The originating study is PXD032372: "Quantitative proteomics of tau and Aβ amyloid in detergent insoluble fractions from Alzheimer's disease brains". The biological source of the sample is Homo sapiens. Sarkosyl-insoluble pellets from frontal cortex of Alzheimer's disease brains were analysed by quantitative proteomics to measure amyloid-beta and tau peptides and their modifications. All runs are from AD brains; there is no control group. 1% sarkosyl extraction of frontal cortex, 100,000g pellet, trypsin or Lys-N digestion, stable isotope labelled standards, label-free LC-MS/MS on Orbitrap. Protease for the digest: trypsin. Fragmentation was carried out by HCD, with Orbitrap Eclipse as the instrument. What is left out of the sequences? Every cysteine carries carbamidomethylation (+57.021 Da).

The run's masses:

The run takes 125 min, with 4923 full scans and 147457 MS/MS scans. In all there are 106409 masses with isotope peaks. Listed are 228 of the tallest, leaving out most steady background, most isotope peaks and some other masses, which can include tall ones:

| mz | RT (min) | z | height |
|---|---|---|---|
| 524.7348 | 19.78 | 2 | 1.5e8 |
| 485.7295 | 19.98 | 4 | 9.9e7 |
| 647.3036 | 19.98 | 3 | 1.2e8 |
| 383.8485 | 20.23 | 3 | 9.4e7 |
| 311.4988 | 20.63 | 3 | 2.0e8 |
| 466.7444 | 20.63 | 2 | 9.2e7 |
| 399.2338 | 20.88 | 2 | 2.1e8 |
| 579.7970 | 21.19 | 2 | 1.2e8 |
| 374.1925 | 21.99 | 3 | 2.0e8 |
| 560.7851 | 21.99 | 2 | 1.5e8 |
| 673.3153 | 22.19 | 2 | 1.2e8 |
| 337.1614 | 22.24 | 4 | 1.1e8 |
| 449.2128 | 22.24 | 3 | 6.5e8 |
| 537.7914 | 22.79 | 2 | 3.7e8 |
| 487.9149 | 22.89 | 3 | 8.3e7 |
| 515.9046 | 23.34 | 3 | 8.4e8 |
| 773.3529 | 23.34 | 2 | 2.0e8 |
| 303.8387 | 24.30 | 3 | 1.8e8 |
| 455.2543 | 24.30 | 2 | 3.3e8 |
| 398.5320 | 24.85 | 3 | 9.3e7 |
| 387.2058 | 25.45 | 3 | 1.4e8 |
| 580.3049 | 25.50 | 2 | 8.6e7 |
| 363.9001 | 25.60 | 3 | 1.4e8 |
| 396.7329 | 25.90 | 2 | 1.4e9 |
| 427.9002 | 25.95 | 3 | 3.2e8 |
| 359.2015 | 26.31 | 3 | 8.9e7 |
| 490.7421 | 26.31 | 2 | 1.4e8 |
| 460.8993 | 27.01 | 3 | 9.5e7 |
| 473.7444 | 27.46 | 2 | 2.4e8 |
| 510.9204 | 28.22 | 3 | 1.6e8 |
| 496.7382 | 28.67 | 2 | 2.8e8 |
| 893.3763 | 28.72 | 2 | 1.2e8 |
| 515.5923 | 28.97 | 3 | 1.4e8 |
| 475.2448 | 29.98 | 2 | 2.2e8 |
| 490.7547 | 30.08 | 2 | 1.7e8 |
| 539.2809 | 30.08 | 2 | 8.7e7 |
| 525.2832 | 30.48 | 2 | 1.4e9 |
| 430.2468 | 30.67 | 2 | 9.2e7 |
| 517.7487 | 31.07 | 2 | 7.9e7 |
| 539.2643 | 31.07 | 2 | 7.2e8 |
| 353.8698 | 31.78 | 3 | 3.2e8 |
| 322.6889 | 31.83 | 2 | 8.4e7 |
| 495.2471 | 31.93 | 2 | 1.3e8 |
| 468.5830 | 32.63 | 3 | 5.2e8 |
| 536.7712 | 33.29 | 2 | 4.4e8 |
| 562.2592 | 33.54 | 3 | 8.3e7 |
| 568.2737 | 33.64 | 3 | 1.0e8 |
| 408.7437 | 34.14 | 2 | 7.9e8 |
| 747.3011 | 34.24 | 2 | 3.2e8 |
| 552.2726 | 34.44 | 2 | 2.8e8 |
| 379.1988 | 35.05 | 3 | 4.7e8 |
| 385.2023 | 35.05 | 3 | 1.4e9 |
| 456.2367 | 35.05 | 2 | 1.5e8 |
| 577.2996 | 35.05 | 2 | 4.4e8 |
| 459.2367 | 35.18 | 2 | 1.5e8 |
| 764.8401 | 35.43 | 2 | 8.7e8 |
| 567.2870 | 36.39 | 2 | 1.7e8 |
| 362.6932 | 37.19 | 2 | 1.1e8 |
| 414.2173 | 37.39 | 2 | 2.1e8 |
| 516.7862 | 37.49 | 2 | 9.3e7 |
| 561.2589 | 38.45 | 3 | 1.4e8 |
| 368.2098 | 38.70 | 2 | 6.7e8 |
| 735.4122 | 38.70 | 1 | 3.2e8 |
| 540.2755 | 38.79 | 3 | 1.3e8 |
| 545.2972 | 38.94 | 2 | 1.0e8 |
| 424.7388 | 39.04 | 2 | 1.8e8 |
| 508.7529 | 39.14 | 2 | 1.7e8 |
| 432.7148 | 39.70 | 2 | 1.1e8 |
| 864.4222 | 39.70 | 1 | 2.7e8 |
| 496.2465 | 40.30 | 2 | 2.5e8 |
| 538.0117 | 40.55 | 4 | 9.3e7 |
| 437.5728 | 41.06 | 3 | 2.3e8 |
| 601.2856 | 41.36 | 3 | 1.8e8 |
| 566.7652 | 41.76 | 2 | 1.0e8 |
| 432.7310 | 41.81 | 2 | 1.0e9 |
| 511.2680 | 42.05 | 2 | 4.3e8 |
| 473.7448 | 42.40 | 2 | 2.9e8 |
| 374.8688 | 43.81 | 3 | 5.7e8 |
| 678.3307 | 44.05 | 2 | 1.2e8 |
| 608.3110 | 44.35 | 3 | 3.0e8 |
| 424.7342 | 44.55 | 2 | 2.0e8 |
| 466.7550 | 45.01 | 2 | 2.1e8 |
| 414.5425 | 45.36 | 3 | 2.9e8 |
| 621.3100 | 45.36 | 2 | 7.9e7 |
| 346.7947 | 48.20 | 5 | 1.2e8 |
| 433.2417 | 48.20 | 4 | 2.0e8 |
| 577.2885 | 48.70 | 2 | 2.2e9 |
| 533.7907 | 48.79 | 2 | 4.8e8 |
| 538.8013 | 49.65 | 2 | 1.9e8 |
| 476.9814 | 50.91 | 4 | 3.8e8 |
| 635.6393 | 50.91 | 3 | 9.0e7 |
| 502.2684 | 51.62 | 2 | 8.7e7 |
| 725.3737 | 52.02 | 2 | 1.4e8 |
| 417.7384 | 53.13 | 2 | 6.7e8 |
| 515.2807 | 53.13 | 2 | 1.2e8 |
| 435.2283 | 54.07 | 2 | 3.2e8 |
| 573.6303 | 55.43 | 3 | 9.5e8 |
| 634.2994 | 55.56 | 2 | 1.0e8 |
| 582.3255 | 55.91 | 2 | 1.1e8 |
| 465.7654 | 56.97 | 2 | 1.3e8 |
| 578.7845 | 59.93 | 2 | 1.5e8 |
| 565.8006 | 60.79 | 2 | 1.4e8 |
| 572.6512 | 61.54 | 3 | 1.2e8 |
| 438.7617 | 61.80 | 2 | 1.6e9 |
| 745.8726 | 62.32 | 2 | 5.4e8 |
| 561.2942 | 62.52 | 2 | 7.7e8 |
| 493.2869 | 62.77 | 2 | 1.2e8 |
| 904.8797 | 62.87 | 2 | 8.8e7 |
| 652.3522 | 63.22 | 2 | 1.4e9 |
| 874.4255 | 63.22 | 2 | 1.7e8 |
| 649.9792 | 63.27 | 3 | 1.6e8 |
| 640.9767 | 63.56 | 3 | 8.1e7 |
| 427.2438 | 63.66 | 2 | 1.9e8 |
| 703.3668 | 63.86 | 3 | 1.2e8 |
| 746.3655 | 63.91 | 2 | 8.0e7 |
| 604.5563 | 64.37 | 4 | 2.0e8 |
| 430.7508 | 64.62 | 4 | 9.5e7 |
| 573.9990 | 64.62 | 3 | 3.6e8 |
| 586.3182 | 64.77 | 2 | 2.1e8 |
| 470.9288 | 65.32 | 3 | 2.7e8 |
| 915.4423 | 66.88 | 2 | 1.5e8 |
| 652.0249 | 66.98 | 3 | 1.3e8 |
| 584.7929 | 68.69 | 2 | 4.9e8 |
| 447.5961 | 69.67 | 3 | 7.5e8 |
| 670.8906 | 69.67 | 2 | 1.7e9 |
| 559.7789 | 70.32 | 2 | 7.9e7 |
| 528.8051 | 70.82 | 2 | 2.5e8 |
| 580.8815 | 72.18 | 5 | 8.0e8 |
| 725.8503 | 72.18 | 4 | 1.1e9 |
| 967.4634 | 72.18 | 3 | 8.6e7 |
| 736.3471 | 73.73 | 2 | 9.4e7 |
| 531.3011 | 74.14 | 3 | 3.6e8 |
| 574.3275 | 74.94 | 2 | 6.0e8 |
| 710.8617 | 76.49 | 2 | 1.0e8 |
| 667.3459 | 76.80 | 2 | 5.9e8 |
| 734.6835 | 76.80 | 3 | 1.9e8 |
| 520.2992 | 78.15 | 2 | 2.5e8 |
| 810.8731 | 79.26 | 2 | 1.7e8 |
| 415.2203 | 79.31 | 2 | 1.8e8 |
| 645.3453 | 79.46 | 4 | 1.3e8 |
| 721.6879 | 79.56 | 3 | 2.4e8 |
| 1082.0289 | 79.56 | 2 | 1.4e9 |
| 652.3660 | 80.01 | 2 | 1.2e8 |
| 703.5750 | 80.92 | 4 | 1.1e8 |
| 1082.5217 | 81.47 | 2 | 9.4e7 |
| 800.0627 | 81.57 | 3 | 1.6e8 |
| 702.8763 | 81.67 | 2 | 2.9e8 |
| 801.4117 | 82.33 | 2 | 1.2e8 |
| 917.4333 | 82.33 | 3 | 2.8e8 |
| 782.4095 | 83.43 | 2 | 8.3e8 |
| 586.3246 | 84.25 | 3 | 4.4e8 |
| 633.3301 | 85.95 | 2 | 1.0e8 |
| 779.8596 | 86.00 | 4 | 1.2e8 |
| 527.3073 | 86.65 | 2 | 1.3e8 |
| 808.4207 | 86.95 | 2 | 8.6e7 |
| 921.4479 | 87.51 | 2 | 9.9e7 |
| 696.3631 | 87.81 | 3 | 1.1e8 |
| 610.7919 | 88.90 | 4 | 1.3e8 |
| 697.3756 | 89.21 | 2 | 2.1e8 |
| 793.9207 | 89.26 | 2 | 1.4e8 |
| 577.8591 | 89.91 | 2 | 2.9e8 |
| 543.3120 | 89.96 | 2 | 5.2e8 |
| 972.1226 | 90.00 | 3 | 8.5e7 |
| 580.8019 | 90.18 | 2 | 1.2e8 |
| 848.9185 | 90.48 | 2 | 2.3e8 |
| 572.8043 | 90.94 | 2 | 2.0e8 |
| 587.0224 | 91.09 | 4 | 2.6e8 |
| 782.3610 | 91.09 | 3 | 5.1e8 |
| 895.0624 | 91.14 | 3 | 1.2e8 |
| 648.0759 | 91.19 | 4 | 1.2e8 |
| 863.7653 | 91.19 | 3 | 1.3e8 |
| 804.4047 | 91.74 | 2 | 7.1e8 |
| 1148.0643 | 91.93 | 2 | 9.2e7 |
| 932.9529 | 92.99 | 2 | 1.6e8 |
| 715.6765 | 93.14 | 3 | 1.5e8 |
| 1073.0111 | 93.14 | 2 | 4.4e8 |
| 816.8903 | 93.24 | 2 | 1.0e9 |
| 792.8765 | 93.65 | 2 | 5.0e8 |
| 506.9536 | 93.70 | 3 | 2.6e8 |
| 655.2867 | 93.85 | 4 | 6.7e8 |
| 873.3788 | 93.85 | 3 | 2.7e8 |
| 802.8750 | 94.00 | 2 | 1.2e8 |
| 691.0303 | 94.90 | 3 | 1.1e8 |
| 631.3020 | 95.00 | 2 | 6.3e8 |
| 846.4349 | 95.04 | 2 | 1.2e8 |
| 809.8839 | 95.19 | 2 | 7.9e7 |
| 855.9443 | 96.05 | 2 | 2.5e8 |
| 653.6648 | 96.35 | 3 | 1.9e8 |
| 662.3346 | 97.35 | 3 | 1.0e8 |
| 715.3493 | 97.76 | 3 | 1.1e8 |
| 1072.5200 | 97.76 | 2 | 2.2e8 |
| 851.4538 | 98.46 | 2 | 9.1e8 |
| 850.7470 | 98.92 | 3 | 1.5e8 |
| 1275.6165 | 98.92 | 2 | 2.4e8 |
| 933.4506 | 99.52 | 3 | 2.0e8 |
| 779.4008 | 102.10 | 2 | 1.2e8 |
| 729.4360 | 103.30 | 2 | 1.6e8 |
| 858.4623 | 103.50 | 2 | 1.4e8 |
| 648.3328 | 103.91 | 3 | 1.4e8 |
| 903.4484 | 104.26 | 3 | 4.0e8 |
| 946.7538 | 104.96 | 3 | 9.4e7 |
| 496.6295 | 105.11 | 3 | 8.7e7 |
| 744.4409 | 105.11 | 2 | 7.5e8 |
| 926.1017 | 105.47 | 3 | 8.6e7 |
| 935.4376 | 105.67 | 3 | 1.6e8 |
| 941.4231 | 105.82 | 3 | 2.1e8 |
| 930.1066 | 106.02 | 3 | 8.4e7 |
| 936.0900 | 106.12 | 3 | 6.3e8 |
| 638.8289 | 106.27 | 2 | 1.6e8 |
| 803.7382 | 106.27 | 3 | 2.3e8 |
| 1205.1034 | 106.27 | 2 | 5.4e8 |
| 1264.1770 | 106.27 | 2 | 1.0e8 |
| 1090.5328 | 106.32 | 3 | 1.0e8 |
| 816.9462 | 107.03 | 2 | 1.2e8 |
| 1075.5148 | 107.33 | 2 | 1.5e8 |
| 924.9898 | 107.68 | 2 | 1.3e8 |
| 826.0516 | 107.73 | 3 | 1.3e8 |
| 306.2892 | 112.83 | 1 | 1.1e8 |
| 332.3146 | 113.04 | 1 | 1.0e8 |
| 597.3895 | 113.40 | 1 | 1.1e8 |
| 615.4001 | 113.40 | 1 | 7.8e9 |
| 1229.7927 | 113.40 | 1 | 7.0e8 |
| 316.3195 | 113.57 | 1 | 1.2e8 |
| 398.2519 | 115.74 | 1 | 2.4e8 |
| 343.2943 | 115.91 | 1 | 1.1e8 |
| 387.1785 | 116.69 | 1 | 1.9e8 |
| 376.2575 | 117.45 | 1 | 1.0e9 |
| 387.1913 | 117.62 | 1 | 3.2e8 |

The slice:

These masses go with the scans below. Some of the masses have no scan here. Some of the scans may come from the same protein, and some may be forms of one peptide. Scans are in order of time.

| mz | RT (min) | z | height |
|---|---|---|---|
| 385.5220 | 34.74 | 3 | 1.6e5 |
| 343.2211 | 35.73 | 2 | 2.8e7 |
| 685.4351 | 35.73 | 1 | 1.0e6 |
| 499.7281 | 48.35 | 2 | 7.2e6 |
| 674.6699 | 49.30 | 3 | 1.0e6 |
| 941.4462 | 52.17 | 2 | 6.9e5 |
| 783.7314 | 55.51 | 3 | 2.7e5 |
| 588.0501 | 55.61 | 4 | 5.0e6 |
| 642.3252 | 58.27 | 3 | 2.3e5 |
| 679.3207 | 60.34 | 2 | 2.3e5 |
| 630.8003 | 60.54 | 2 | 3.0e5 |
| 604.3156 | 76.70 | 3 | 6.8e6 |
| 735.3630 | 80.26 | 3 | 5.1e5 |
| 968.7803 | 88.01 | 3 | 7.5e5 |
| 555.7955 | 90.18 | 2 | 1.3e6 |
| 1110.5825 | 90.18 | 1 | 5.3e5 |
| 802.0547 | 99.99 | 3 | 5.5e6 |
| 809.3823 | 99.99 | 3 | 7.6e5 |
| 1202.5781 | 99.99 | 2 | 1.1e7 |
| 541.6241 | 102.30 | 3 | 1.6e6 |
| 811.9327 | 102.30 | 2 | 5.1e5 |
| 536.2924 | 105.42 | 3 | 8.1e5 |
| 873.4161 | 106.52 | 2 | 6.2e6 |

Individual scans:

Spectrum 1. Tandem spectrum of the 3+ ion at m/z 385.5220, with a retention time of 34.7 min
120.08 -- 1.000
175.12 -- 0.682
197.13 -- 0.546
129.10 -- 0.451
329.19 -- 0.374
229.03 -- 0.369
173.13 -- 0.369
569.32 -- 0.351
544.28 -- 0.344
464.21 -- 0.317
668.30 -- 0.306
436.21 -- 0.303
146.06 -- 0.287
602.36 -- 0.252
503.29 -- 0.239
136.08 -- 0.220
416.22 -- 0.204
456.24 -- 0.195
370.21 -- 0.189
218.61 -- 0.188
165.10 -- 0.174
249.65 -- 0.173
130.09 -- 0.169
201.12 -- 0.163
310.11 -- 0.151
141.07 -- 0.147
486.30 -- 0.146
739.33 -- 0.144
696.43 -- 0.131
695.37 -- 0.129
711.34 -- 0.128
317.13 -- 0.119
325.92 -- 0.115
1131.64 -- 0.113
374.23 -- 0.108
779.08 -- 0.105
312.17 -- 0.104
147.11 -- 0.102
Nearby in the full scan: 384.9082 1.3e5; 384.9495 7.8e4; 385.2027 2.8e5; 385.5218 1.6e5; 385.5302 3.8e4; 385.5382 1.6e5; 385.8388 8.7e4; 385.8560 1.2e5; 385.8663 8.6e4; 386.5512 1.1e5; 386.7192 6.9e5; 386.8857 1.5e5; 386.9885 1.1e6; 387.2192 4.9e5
What it could be:
- RCFFGASPGR (prob. 0.99)
Peak identities: 120.08 immonium F | 165.10 y3++ | 175.12 y1+ | 317.13 b2+ | 329.19 y3+ | 416.22 y4+ | 436.21 a3+ | 464.21 b3+ | 544.28 y6+ | 668.30 b5+ | 711.34 a6+ | 739.33 b6+

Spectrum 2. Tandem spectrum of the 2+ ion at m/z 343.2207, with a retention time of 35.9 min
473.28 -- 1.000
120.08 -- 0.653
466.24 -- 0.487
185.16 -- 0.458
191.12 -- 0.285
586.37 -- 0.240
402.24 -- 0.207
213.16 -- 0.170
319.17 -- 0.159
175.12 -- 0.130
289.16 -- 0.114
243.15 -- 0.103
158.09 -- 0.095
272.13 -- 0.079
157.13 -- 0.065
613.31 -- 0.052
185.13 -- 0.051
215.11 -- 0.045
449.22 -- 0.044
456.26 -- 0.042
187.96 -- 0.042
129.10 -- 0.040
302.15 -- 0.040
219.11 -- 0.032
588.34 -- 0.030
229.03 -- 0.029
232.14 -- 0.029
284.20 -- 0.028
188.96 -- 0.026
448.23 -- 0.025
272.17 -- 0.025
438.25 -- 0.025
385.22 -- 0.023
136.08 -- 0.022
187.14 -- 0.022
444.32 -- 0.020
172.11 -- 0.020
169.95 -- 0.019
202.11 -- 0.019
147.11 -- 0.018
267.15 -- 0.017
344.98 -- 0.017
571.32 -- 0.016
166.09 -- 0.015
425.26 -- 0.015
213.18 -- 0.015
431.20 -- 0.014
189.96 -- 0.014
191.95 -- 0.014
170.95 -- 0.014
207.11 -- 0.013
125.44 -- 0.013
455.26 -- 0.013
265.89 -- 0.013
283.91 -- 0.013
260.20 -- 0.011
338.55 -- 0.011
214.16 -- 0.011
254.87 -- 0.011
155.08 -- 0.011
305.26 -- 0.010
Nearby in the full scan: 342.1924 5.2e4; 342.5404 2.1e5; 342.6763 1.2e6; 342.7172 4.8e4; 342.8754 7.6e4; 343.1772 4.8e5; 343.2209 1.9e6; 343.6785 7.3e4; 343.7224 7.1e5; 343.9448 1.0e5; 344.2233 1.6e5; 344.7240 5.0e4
What it could be:
- VLALGGR (prob. 0.99)
Peak identities: 158.09 y1-NH3+ | 175.12 y1+ | 185.16 a2+ | 213.16 b2+ | 215.11 y2-NH3+ | 232.14 y2+ | 272.13 y3-NH3+ | 284.20 b3+ | 289.16 y3+ | 385.22 y4-NH3+ | 402.24 y4+ | 456.26 y5-NH3+ | 473.28 y5+ | 586.37 y6+

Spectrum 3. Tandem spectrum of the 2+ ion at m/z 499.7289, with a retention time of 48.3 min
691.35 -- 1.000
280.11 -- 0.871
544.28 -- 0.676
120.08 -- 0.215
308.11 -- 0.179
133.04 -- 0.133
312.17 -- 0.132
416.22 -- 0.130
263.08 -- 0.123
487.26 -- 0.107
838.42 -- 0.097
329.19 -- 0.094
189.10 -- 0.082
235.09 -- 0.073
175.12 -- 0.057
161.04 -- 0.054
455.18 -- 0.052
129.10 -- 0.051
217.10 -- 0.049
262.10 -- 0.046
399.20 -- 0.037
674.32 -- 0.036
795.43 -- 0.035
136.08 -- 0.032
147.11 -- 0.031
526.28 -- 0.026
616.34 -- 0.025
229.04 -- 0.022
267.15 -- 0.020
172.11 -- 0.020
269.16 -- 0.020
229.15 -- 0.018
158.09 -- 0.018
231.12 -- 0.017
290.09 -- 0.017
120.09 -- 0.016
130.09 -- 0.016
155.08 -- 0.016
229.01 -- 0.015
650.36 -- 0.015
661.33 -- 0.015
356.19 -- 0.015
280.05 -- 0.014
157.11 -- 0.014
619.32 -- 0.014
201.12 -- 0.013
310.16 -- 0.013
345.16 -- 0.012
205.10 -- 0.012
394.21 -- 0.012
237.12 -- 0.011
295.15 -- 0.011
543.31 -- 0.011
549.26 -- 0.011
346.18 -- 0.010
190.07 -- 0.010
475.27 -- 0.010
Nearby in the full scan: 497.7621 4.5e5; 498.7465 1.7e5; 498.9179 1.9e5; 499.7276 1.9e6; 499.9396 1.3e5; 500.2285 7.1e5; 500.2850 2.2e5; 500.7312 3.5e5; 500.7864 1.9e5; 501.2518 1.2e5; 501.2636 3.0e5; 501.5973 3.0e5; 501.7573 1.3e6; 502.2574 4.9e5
Against scan 1, the neutral mass is about 156.10 Da lighter. Shared peaks include that scan's y1+, y3+, y4+ and y6+. Shifted by that mass: that scan's b3+ to 308.11 (b2+ here).
What it could be:
- CFFGASPGR (prob. 0.99)
Peak identities: 120.08 immonium F | 133.04 a1+ | 155.08 int. PG | 157.11 y1-H2O+ | 158.09 y1-NH3+ | 175.12 y1+ | 205.10 int. FG | 267.15 int. FF-CO | 280.11 a2+ | 290.09 b2-H2O+ | 295.15 int. FF | 308.11 b2+ | 312.17 y3-NH3+ | 329.19 y3+ | 346.18 y7++ | 399.20 y4-NH3+ | 416.22 y4+ | 455.18 b3+ | 487.26 y5+ | 544.28 y6+ | 674.32 y7-NH3+ | 691.35 y7+ | 838.42 y8+

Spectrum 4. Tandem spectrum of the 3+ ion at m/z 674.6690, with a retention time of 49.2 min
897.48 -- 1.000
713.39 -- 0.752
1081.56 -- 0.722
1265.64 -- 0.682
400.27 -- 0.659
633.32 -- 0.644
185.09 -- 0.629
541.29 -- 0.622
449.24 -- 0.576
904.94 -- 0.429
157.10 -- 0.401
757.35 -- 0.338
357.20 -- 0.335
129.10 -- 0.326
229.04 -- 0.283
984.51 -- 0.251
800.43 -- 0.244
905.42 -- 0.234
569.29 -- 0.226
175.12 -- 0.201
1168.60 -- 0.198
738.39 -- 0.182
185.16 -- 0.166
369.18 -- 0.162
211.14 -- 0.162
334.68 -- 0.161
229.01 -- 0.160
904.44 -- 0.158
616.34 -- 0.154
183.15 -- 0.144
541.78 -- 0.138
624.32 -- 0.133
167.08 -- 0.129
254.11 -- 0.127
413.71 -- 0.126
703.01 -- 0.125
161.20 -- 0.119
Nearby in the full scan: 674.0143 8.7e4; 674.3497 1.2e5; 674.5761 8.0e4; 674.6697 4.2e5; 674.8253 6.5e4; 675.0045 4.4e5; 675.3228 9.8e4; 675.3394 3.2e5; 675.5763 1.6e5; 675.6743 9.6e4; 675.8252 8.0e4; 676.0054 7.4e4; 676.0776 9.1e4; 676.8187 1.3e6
What it could be:
- MGPSSSPIPSPSPSPTDPKR (prob. 0.99)
Peak identities: 157.10 int. PS-CO | 167.08 int. PS-H2O | 175.12 y1+ | 183.15 int. PI-CO | 185.09 int. PS | 211.14 int. PI | 357.20 y6++ | 369.18 int. PSPS | 400.27 y3+ | 449.24 y8++ | 541.29 y10++ | 616.34 y5+ | 624.32 y12-H2O++ | 633.32 y12++ | 713.39 y6+ | 738.39 y14++ | 757.35 b8+ | 800.43 y7+ | 897.48 y8+ | 984.51 y9+ | 1081.56 y10+ | 1168.60 y11+ | 1265.64 y12+

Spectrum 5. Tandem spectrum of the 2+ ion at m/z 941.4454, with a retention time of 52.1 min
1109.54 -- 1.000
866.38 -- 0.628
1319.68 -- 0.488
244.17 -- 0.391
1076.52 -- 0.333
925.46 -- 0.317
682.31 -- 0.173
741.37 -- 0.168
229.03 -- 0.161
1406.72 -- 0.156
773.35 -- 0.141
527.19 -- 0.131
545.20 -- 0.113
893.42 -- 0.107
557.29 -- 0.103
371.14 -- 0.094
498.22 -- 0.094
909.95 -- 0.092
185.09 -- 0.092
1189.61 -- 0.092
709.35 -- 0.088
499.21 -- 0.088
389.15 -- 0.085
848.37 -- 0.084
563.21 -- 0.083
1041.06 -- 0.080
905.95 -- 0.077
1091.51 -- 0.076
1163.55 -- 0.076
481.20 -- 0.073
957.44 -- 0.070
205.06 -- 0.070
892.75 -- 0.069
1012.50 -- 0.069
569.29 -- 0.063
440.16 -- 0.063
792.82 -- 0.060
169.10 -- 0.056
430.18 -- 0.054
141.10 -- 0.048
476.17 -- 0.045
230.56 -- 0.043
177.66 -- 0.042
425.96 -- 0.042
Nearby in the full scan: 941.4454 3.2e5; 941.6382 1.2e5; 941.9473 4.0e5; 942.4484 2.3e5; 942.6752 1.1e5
What it could be:
- M(+15.99)GPSSSPIPSPSPSPTDPK (prob. 0.99)
Peak identities: 185.09 int. PS | 205.06 b2+ | 244.17 y2+ | 371.14 b4-H2O+ | 389.15 b4+ | 498.22 int. PSPTD | 499.21 b6-CH4SO+ | 545.20 b6-H2O+ | 557.29 y5+ | 563.21 b6+ | 569.29 int. PSSSPI | 709.35 b8-CH4SO+ | 741.37 y7+ | 773.35 b8+ | 925.46 y9+ | 957.44 b10+ | 1012.50 y10+ | 1109.54 y11+ | 1319.68 y13+ | 1406.72 y14+

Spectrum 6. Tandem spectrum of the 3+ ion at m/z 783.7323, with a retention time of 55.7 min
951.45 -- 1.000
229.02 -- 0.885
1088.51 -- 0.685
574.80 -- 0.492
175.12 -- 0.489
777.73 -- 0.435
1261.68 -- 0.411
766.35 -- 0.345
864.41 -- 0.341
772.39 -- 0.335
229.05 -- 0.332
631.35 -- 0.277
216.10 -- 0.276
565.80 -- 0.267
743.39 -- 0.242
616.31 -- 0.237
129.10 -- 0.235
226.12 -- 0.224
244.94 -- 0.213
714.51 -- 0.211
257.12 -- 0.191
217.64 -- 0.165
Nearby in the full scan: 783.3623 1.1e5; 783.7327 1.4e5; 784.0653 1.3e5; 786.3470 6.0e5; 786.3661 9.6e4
What it could be:
- GPGGRPHFLTQLHSTFQTPDR (prob. 0.90)
Peak identities: 175.12 y1+ | 565.80 b11-H2O++ | 574.80 b11++ | 616.31 y5+ | 631.35 b12++ | 743.39 b14++ | 772.39 y13++ | 777.73 precursor-H2O+++ | 864.41 y7+ | 951.45 y8+ | 1088.51 y9+ | 1261.68 b12+

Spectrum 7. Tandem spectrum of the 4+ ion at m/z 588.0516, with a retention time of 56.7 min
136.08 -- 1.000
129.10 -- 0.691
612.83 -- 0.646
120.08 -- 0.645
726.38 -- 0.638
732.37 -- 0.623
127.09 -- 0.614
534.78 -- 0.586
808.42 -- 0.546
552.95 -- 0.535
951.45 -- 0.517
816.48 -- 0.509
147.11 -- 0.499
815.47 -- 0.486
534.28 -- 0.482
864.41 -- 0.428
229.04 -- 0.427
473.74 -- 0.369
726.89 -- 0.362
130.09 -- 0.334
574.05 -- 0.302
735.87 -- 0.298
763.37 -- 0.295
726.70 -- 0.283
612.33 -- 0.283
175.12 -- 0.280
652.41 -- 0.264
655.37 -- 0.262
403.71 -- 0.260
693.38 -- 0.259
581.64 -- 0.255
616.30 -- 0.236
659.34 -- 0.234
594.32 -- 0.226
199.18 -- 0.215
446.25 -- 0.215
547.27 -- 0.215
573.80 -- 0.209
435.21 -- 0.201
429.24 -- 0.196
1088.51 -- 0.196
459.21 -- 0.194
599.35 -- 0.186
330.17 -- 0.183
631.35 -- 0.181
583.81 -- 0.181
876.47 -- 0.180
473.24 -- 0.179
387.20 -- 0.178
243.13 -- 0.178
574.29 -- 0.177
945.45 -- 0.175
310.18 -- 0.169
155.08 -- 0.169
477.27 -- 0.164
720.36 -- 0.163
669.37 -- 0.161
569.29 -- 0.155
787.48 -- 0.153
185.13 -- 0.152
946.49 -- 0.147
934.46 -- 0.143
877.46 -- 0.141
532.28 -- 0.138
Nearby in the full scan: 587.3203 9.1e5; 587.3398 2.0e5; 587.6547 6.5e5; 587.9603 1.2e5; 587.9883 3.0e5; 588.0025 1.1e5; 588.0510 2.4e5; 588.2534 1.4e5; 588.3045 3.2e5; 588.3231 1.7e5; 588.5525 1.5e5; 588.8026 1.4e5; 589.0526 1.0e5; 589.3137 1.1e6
The same neutral mass as scan 6, in a different charge state. Recurring here: scan 6's b12++, y1+, y5+, y7+, y8+ and y9+.
What it could be:
- GPGGRPHFLTQLHSTFQTPDR (prob. 0.99)
Peak identities: 120.08 immonium F | 127.09 a2+ | 155.08 b2+ | 175.12 y1+ | 330.17 b7++ | 387.20 y3+ | 403.71 b8++ | 616.30 y5+ | 631.35 b12++ | 659.34 b7+ | 732.37 y19+++ | 763.37 y6+ | 864.41 y7+ | 951.45 y8+ | 1088.51 y9+

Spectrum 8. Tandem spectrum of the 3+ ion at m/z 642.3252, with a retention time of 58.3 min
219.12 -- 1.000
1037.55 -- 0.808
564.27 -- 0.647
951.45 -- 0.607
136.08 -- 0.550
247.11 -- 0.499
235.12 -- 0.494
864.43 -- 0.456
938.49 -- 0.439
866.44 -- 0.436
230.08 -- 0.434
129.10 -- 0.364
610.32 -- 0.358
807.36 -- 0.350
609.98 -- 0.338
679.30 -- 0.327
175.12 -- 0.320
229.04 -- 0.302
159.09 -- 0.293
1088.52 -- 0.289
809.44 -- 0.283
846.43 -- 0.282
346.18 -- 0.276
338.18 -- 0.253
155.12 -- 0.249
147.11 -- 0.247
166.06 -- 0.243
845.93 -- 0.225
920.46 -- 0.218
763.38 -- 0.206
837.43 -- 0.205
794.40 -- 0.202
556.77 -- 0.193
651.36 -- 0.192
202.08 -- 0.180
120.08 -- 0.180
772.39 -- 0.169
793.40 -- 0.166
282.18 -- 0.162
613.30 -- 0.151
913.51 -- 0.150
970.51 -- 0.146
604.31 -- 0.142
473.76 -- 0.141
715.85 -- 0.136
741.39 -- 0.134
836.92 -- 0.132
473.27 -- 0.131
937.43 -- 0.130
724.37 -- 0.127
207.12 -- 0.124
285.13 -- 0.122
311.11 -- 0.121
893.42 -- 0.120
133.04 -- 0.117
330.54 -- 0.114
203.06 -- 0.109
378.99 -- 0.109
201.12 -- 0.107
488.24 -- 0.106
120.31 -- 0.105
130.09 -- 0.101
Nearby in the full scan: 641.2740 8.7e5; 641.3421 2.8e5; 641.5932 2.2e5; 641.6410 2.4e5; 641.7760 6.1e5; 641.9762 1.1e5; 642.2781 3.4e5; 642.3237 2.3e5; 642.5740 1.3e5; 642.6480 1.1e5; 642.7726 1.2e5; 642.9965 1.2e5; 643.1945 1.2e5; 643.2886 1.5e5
Compared with scan 6, this peptide measures about 424.22 Da lighter. Shared peaks include that scan's y1+, y8+, y9+ and y13++.
What it could be:
- PHFLTQLHSTFQTPDR (prob. 0.99)
Peak identities: 120.08 immonium F | 175.12 y1+ | 207.12 a2+ | 235.12 b2+ | 338.18 int. LHS | 488.24 y4+ | 609.98 y15+++ | 715.85 y12++ | 724.37 b6+ | 763.38 y6+ | 772.39 y13++ | 836.92 y14-H2O++ | 837.43 y14-NH3++ | 845.93 y14++ | 846.43 y7-H2O+ | 864.43 y7+ | 951.45 y8+ | 1088.52 y9+

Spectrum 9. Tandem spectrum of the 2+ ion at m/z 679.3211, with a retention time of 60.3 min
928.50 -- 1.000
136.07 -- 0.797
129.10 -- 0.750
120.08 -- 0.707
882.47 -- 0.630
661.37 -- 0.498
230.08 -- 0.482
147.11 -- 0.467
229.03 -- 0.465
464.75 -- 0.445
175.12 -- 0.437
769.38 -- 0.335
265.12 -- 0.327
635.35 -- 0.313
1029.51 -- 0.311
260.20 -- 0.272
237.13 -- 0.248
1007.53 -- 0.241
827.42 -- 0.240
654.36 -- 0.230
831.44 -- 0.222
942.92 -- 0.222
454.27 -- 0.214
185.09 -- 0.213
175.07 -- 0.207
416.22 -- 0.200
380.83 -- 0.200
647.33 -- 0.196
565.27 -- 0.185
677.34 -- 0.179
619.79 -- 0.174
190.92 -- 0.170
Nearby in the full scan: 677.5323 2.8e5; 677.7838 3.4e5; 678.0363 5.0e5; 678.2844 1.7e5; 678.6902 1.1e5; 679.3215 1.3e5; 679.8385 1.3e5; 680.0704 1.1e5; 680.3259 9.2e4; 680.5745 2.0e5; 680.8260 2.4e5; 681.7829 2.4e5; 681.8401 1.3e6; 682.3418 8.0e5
What it could be:
- DNVM(+15.99)LDAEGHIK (prob. 0.99)
Peak identities: 129.10 y1-H2O+ | 147.11 y1+ | 230.08 b2+ | 260.20 y2+ | 454.27 y4+ | 647.33 precursor-CH4SO++ | 654.36 y6+ | 769.38 y7+ | 882.47 y8+ | 1029.51 y9+

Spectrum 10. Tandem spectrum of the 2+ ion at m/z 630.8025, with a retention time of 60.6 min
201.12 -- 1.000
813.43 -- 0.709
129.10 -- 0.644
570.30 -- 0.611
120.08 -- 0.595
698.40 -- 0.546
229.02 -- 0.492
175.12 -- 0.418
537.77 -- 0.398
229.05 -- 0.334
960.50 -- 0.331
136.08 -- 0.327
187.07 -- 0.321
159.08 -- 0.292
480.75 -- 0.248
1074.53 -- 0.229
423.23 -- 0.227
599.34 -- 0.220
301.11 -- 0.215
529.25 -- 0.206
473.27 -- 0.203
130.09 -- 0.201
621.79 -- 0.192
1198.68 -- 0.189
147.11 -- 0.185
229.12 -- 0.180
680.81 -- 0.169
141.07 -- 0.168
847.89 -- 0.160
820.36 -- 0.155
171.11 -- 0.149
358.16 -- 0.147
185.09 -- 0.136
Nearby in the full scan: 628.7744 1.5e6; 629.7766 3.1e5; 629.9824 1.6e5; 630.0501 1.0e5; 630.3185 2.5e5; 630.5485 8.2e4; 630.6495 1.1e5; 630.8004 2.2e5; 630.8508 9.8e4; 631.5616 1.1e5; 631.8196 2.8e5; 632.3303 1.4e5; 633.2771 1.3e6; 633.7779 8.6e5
What it could be:
- GENFDKFFTR (prob. 0.99)
Peak identities: 120.08 immonium F | 159.08 a2+ | 175.12 y1+ | 187.07 b2+ | 301.11 b3+ | 423.23 y3+ | 480.75 y7++ | 529.25 y8-NH3++ | 537.77 y8++ | 570.30 y4+ | 698.40 y5+ | 813.43 y6+ | 820.36 b7-H2O+ | 960.50 y7+ | 1074.53 y8+

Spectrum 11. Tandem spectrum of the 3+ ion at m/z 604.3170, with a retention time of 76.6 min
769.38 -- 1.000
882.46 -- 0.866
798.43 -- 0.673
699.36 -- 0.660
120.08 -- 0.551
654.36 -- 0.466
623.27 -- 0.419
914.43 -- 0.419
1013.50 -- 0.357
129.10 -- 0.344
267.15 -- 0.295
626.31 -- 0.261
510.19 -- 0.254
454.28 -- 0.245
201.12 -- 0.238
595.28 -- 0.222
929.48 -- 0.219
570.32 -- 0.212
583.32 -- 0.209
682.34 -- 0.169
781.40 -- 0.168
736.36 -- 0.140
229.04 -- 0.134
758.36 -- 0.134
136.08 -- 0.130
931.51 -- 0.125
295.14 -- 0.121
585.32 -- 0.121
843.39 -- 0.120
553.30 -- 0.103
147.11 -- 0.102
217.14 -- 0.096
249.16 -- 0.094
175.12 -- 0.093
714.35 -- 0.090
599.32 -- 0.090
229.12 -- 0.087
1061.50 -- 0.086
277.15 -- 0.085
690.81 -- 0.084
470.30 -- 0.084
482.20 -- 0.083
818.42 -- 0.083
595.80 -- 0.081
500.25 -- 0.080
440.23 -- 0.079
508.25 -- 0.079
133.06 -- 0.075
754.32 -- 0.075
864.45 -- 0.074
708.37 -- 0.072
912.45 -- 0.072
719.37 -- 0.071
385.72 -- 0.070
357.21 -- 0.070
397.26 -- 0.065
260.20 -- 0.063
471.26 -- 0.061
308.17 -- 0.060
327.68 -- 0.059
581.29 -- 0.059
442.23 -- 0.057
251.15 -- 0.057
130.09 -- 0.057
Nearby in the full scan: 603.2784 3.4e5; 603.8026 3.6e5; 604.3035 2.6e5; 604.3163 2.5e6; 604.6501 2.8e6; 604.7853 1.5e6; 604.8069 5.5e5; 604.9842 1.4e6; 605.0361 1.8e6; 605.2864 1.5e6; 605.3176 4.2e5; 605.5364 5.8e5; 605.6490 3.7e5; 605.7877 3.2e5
Compared with scan 9, this peptide measures about 453.30 Da heavier. Shared peaks include scan 9's y1+, y2+, y6+, y7+ and y8+.
What it could be:
- DLKLDNVMLDAEGHIK (prob. 0.99)
Peak identities: 129.10 y1-H2O+ | 130.09 y1-NH3+ | 147.11 y1+ | 201.12 a2+ | 229.12 b2+ | 251.15 int. HI | 260.20 y2+ | 308.17 int. GHI | 327.68 y6++ | 357.21 b3+ | 397.26 y3+ | 442.23 int. LDNV | 470.30 b4+ | 471.26 int. KLDN | 583.32 y5+ | 585.32 b5+ | 654.36 y6+ | 682.34 b6-NH3+ | 699.36 b6+ | 769.38 y7+ | 781.40 b7-NH3+ | 798.43 b7+ | 864.45 y8-H2O+ | 882.46 y8+ | 912.45 b8-NH3+ | 929.48 b8+ | 1013.50 y9+

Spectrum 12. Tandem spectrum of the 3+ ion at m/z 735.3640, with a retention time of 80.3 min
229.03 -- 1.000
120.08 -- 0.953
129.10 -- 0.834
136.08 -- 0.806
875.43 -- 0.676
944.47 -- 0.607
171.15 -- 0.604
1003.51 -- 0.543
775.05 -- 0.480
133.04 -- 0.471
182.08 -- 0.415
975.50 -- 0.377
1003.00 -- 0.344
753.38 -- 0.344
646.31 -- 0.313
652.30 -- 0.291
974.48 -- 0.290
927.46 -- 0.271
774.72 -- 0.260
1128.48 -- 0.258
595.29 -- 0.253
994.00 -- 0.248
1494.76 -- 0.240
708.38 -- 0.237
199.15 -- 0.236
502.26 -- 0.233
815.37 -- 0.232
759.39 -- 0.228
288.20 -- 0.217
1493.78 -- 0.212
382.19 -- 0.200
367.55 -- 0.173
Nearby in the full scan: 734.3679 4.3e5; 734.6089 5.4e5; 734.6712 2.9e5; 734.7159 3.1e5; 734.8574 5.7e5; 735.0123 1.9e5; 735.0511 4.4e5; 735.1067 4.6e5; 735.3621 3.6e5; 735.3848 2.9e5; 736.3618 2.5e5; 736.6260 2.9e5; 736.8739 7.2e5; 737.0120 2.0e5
What it could be: unassigned

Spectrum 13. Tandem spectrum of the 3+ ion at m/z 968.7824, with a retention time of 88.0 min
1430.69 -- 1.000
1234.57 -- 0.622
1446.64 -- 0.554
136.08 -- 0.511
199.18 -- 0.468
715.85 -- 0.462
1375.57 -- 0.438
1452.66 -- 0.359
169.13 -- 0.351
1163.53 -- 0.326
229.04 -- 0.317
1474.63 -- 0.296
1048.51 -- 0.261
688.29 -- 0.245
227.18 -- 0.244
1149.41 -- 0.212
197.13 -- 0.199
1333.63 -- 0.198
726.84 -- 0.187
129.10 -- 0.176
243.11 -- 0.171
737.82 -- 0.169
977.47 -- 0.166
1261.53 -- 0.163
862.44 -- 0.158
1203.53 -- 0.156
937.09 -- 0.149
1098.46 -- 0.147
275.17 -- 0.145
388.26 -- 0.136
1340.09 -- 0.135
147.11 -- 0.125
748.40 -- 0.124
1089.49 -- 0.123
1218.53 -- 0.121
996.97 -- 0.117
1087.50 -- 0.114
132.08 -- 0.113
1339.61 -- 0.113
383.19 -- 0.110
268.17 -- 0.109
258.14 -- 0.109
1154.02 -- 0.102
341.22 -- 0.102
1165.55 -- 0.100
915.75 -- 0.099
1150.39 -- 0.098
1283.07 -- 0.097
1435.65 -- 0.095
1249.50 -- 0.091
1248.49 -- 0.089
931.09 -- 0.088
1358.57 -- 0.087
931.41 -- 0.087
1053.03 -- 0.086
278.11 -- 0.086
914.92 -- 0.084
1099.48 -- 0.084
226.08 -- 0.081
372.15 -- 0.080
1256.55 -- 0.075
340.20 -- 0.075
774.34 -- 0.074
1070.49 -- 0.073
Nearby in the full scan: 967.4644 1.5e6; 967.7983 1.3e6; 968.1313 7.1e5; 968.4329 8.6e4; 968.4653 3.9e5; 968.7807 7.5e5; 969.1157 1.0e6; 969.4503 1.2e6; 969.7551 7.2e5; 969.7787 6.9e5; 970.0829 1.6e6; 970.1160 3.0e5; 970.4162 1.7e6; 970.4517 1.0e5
What it could be:
- LLNQEEGEYYNVPVADADNCSLLQK + a sodium ion in place of a proton (+21.982 Da) (site open) (prob. 0.90)
Peak identities: 129.10 y1-H2O+ | 136.08 immonium Y | 147.11 y1+ | 169.13 int. VP-CO | 197.13 int. VP | 199.18 a2+ | 227.18 b2+ | 243.11 int. NQ | 258.14 y2-NH3+ | 268.17 int. PVA | 275.17 y2+ | 278.11 int. YN | 341.22 b3+ | 372.15 int. NQE | 383.19 int. PVAD | 388.26 y3+ | 715.85 y13++ | 748.40 y6+ | 862.44 y7+ | 977.47 y8+ | 1048.51 y9+ | 1089.49 y19++ | 1098.46 b9+ | 1163.53 y10+ | 1218.53 y21++ | 1234.57 y11+ | 1261.53 b10+ | 1333.63 y12+ | 1375.57 b11+ | 1430.69 y13+ | 1446.64 a12+ | 1452.66 precursor++ | 1474.63 b12+

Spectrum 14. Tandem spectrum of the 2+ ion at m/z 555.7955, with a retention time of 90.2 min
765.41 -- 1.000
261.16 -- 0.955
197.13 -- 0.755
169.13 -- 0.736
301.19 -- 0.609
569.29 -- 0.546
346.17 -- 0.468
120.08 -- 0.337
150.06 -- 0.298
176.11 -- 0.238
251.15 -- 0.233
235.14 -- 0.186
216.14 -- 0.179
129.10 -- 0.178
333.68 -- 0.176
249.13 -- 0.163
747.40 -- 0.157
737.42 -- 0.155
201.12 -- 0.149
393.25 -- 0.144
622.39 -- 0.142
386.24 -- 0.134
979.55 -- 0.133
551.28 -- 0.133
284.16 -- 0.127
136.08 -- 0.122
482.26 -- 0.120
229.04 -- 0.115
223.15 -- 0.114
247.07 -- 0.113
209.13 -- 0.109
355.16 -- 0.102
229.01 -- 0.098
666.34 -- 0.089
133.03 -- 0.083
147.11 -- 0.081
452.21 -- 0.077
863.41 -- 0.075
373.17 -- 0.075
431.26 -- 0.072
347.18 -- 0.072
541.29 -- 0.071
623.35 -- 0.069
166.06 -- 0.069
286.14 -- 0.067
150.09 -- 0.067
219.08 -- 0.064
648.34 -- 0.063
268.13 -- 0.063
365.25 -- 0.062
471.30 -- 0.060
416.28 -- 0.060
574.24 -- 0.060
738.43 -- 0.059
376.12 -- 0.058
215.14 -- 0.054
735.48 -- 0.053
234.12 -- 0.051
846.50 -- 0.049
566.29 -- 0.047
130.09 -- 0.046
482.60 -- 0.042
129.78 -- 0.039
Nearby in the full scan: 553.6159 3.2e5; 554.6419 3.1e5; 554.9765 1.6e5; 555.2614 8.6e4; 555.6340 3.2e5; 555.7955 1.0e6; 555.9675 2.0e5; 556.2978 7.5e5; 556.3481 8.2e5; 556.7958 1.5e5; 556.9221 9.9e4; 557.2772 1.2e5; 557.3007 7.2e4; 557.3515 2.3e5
What it could be:
- SPTSPVPVPVM (prob. 0.99)
Peak identities: 150.06 y1+ | 249.13 y2+ | 268.13 b3-H2O+ | 284.16 int. SPV | 286.14 b3+ | 346.17 y3+ | 355.16 b4-H2O+ | 373.17 b4+ | 393.25 int. PVPV | 452.21 b5-H2O+ | 482.26 int. PTSPV | 541.29 a6+ | 551.28 b6-H2O+ | 569.29 b6+ | 648.34 b7-H2O+ | 666.34 b7+ | 737.42 a8+ | 747.40 b8-H2O+ | 765.41 b8+

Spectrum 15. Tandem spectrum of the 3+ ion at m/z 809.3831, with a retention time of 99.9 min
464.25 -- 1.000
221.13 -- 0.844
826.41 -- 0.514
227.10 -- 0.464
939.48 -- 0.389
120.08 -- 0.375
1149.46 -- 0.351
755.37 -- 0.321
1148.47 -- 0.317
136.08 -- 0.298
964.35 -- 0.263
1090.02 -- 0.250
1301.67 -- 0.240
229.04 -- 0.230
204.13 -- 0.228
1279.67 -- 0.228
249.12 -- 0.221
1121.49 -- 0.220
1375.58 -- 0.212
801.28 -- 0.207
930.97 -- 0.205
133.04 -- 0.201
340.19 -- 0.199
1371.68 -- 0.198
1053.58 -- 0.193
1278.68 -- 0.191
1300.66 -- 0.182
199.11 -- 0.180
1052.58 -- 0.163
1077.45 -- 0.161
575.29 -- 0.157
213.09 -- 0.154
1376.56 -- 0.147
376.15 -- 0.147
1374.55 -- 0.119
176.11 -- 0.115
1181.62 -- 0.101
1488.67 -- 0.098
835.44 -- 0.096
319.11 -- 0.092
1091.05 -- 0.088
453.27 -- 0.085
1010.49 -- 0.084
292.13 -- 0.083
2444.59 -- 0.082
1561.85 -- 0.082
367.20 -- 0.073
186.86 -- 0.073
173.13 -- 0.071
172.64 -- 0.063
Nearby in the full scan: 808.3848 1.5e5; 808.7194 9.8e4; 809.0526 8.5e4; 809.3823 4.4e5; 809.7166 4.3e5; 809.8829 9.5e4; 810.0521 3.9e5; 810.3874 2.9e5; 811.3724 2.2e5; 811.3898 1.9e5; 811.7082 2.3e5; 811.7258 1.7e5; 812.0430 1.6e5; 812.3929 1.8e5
What it could be:
- TFCGTPDYIAPEIIAYQPYGK and a sodium ion in place of a proton (+21.982 Da), position not fixed by the fragments (prob. 0.90)
Peak identities: 120.08 immonium F | 133.04 immonium C(cam) | 136.08 immonium Y | 199.11 int. TP | 204.13 y2+ | 221.13 a2+ | 227.10 int. PE | 249.12 b2+ | 292.13 int. YQ | 319.11 int. CGT | 340.19 int. PEI | 367.20 y3+ | 453.27 int. PEII | 464.25 y4+ | 575.29 y5-NH3+ | 755.37 y6+ | 801.28 b7+ | 826.41 y7+ | 939.48 y8+ | 964.35 b8+ | 1052.58 y9+ | 1053.58 y9+ iso1 | 1148.47 b10+ | 1149.46 b10+ iso1 | 1181.62 y10+ | 1278.68 y11+ | 1279.67 y11+ iso1 | 1374.55 b12+

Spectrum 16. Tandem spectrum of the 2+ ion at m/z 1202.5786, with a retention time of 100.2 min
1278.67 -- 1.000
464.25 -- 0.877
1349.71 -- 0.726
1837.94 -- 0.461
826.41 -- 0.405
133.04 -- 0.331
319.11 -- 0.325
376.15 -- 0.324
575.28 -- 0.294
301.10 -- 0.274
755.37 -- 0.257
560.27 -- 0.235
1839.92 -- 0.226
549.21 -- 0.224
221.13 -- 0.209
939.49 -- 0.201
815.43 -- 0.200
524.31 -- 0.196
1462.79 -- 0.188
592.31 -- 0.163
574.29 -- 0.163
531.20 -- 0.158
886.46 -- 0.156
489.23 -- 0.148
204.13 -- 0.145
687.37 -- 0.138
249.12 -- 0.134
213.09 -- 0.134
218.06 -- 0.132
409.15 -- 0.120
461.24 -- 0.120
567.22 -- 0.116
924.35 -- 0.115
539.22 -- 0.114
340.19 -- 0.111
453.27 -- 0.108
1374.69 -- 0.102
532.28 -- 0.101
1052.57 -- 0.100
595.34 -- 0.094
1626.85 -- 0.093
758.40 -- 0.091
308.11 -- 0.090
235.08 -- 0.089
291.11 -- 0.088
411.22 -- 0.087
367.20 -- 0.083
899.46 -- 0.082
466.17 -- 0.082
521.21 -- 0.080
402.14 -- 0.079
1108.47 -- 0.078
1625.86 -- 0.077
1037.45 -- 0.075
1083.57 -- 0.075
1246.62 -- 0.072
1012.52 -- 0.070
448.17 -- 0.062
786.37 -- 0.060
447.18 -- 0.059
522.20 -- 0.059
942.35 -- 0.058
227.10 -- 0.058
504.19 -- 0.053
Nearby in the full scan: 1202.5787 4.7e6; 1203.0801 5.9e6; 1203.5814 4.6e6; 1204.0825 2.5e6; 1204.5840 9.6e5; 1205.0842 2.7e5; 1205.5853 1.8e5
Against scan 15, the neutral mass is about 21.98 Da lighter. The peaks in common include scan 15's y2+, y3+, y4+, y6+, y7+, y8+, y9+ and y11+.
What it could be:
- TFCGTPDYIAPEIIAYQPYGK (prob. 0.99)
Peak identities: 133.04 immonium C(cam) | 204.13 y2+ | 213.09 int. PD | 218.06 int. CG | 221.13 a2+ | 227.10 int. PE | 249.12 b2+ | 301.10 int. CGT-H2O | 308.11 int. FC | 319.11 int. CGT | 340.19 int. PEI | 367.20 y3+ | 376.15 int. PDY | 409.15 b3+ | 411.22 int. IAPE | 448.17 b4-H2O+ | 453.27 int. PEII | 464.25 y4+ | 466.17 b4+ | 489.23 int. PDYI | 524.31 int. PEIIA | 539.22 a5+ | 549.21 b5-H2O+ | 560.27 int. PDYIA | 567.22 b5+ | 575.28 y5-NH3+ | 592.31 y5+ | 687.37 int. PEIIAY | 755.37 y6+ | 826.41 y7+ | 924.35 b8-H2O+ | 939.49 y8+ | 1052.57 y9+ | 1108.47 b10-H2O+ | 1278.67 y11+ | 1349.71 y12+ | 1462.79 y13+ | 1625.86 y14+ | 1837.94 y16+

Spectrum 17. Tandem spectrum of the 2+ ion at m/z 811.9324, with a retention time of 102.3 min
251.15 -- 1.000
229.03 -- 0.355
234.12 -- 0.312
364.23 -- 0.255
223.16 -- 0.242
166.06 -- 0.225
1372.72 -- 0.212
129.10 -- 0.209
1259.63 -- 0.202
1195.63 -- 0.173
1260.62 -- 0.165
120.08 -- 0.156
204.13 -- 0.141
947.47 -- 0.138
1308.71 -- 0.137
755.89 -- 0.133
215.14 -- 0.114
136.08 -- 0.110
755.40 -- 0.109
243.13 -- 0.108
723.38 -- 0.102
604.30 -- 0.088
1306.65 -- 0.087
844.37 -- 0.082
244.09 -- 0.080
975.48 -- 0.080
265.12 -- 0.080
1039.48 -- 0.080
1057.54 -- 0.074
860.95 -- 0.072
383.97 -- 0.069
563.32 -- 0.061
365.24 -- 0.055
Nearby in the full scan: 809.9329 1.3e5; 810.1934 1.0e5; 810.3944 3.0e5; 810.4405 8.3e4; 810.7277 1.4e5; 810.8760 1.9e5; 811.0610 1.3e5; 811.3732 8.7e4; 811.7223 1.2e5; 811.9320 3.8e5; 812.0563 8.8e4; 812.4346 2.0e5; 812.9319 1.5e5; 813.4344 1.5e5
What it could be:
- LHISDFSFLM(+15.99)VLGK (prob. 0.99)
Peak identities: 120.08 immonium F | 129.10 y1-H2O+ | 204.13 y2+ | 223.16 a2+ | 251.15 b2+ | 364.23 b3+ | 563.32 y5+ | 604.30 b10++ | 755.40 y13++ | 947.47 b8+ | 1195.63 y11-CH4SO+ | 1259.63 y11+ | 1306.65 b11+ | 1372.72 y12+

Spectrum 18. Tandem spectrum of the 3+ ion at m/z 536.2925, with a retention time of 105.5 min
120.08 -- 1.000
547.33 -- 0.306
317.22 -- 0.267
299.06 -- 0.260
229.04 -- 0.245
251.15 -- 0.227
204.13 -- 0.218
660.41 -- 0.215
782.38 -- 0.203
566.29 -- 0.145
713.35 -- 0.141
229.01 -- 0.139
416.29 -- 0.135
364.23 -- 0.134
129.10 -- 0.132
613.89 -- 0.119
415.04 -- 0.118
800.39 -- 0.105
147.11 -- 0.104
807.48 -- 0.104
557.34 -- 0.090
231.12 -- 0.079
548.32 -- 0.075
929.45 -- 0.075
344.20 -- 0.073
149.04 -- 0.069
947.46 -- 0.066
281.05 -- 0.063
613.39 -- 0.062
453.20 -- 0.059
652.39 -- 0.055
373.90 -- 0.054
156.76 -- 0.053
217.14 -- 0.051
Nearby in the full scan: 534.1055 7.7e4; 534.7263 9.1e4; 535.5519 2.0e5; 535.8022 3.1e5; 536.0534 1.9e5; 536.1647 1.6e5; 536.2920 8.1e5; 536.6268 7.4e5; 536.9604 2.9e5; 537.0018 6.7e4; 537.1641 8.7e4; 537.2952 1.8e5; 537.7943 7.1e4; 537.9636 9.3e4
Compared with scan 17, the neutral mass is about 15.99 Da lighter. Recurring here: scan 17's b2+, b3+, b8+ and y2+. Shifted by that mass: scan 17's y5+ to 547.33.
What it could be:
- LHISDFSFLMVLGK (prob. 0.99)
Peak identities: 120.08 immonium F | 129.10 y1-H2O+ | 147.11 y1+ | 204.13 y2+ | 231.12 int. MV | 251.15 b2+ | 317.22 y3+ | 344.20 int. LMV | 364.23 b3+ | 416.29 y4+ | 547.33 y5+ | 566.29 b5+ | 660.41 y6+ | 713.35 b6+ | 782.38 b7-H2O+ | 800.39 b7+ | 807.48 y7+ | 929.45 b8-H2O+ | 947.46 b8+

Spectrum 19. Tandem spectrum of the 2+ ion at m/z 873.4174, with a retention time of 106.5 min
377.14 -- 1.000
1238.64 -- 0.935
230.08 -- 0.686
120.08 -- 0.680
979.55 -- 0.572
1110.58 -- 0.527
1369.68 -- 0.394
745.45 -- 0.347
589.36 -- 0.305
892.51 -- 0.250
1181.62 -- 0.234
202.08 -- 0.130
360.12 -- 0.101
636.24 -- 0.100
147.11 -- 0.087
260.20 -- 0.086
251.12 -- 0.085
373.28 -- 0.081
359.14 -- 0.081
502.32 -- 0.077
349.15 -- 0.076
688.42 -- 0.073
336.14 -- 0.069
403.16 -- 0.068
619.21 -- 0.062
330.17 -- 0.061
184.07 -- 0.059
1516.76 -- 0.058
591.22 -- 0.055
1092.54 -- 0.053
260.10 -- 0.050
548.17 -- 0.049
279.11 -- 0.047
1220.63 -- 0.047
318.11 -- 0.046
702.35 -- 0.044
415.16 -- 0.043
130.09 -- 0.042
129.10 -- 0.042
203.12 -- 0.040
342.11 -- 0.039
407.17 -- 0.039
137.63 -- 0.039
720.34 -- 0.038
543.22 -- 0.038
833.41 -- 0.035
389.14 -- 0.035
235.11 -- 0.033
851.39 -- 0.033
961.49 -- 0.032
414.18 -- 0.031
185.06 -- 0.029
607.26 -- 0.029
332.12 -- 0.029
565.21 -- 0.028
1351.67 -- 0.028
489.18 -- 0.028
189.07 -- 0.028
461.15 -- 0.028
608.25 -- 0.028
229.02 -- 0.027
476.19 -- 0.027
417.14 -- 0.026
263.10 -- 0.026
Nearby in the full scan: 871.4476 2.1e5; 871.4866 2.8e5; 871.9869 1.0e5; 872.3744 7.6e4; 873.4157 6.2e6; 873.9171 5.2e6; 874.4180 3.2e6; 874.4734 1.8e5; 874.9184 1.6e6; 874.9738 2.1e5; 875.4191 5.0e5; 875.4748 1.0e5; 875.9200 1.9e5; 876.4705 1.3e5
What it could be:
- NDFMGAMSFGVSELLK (prob. 0.99)
Peak identities: 120.08 immonium F | 129.10 y1-H2O+ | 130.09 y1-NH3+ | 147.11 y1+ | 189.07 int. MG | 202.08 a2+ | 230.08 b2+ | 235.11 int. SF | 251.12 int. FM-CO | 260.10 int. MGA | 260.20 y2+ | 263.10 int. DF | 279.11 int. FM | 330.17 int. SEL | 336.14 int. FMG | 349.15 a3+ | 359.14 b3-H2O+ | 360.12 b3-NH3+ | 373.28 y3+ | 377.14 b3+ | 407.17 int. FMGA | 502.32 y4+ | 565.21 b5+ | 589.36 y5+ | 608.25 a6+ | 636.24 b6+ | 688.42 y6+ | 745.45 y7+ | 892.51 y8+ | 979.55 y9+ | 1110.58 y10+ | 1181.62 y11+ | 1220.63 y12-H2O+ | 1238.64 y12+ | 1351.67 y13-H2O+ | 1369.68 y13+ | 1516.76 y14+

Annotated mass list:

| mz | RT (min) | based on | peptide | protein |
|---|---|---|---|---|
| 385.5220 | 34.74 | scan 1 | RCFFGASPGR | PRKCG |
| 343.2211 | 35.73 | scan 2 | VLALGGR | PRKCG |
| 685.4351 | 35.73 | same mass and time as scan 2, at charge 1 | VLALGGR | PRKCG |
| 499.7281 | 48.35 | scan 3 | CFFGASPGR | PRKCG |
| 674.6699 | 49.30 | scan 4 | MGPSSSPIPSPSPSPTDPKR | PRKCG |
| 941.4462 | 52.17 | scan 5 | M(+15.99)GPSSSPIPSPSPSPTDPK | PRKCG |
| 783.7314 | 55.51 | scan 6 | GPGGRPHFLTQLHSTFQTPDR | PRKCG |
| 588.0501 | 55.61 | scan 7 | GPGGRPHFLTQLHSTFQTPDR | PRKCG |
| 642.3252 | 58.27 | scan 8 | PHFLTQLHSTFQTPDR | PRKCG |
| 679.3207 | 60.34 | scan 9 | DNVM(+15.99)LDAEGHIK | PRKCG |
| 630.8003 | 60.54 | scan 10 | GENFDKFFTR | PRKCG |
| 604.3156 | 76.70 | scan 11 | DLKLDNVMLDAEGHIK | PRKCG |
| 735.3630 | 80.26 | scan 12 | unknown | - |
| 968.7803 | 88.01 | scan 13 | LLNQEEGEYYNVPVADADNCSLLQK and a sodium ion in place of a proton (+21.982 Da), position not fixed by the fragments | PRKCG |
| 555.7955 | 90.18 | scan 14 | SPTSPVPVPVM | PRKCG |
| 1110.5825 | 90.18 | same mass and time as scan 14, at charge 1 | SPTSPVPVPVM | PRKCG |
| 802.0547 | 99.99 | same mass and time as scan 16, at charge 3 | TFCGTPDYIAPEIIAYQPYGK | PRKCG (or a close relative) |
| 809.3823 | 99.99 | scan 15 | TFCGTPDYIAPEIIAYQPYGK with a sodium ion in place of a proton (+21.982 Da) (unlocalised) | PRKCG (or a close relative) |
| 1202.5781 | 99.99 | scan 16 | TFCGTPDYIAPEIIAYQPYGK | PRKCG (or a close relative) |
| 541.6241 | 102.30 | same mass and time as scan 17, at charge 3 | LHISDFSFLM(+15.99)VLGK | PRKCG |
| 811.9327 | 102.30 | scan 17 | LHISDFSFLM(+15.99)VLGK | PRKCG |
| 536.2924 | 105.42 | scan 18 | LHISDFSFLMVLGK | PRKCG |
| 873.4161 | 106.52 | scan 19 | NDFMGAMSFGVSELLK | PRKCG |

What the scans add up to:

- Scans 1, 2, 3, 4, 5, 6, 7, 8, 9, 10, 11, 13, 14, 15, 16, 17, 18 and 19: 15 peptides of Protein kinase C gamma type (PRKCG, P05129). These scans cover residues 253-268, 277-301, 317-359, 402-429, 480-495, 514-534, 640-649 and 687-697 of its 697 residues. 1 of the peptides could also come from a close relative.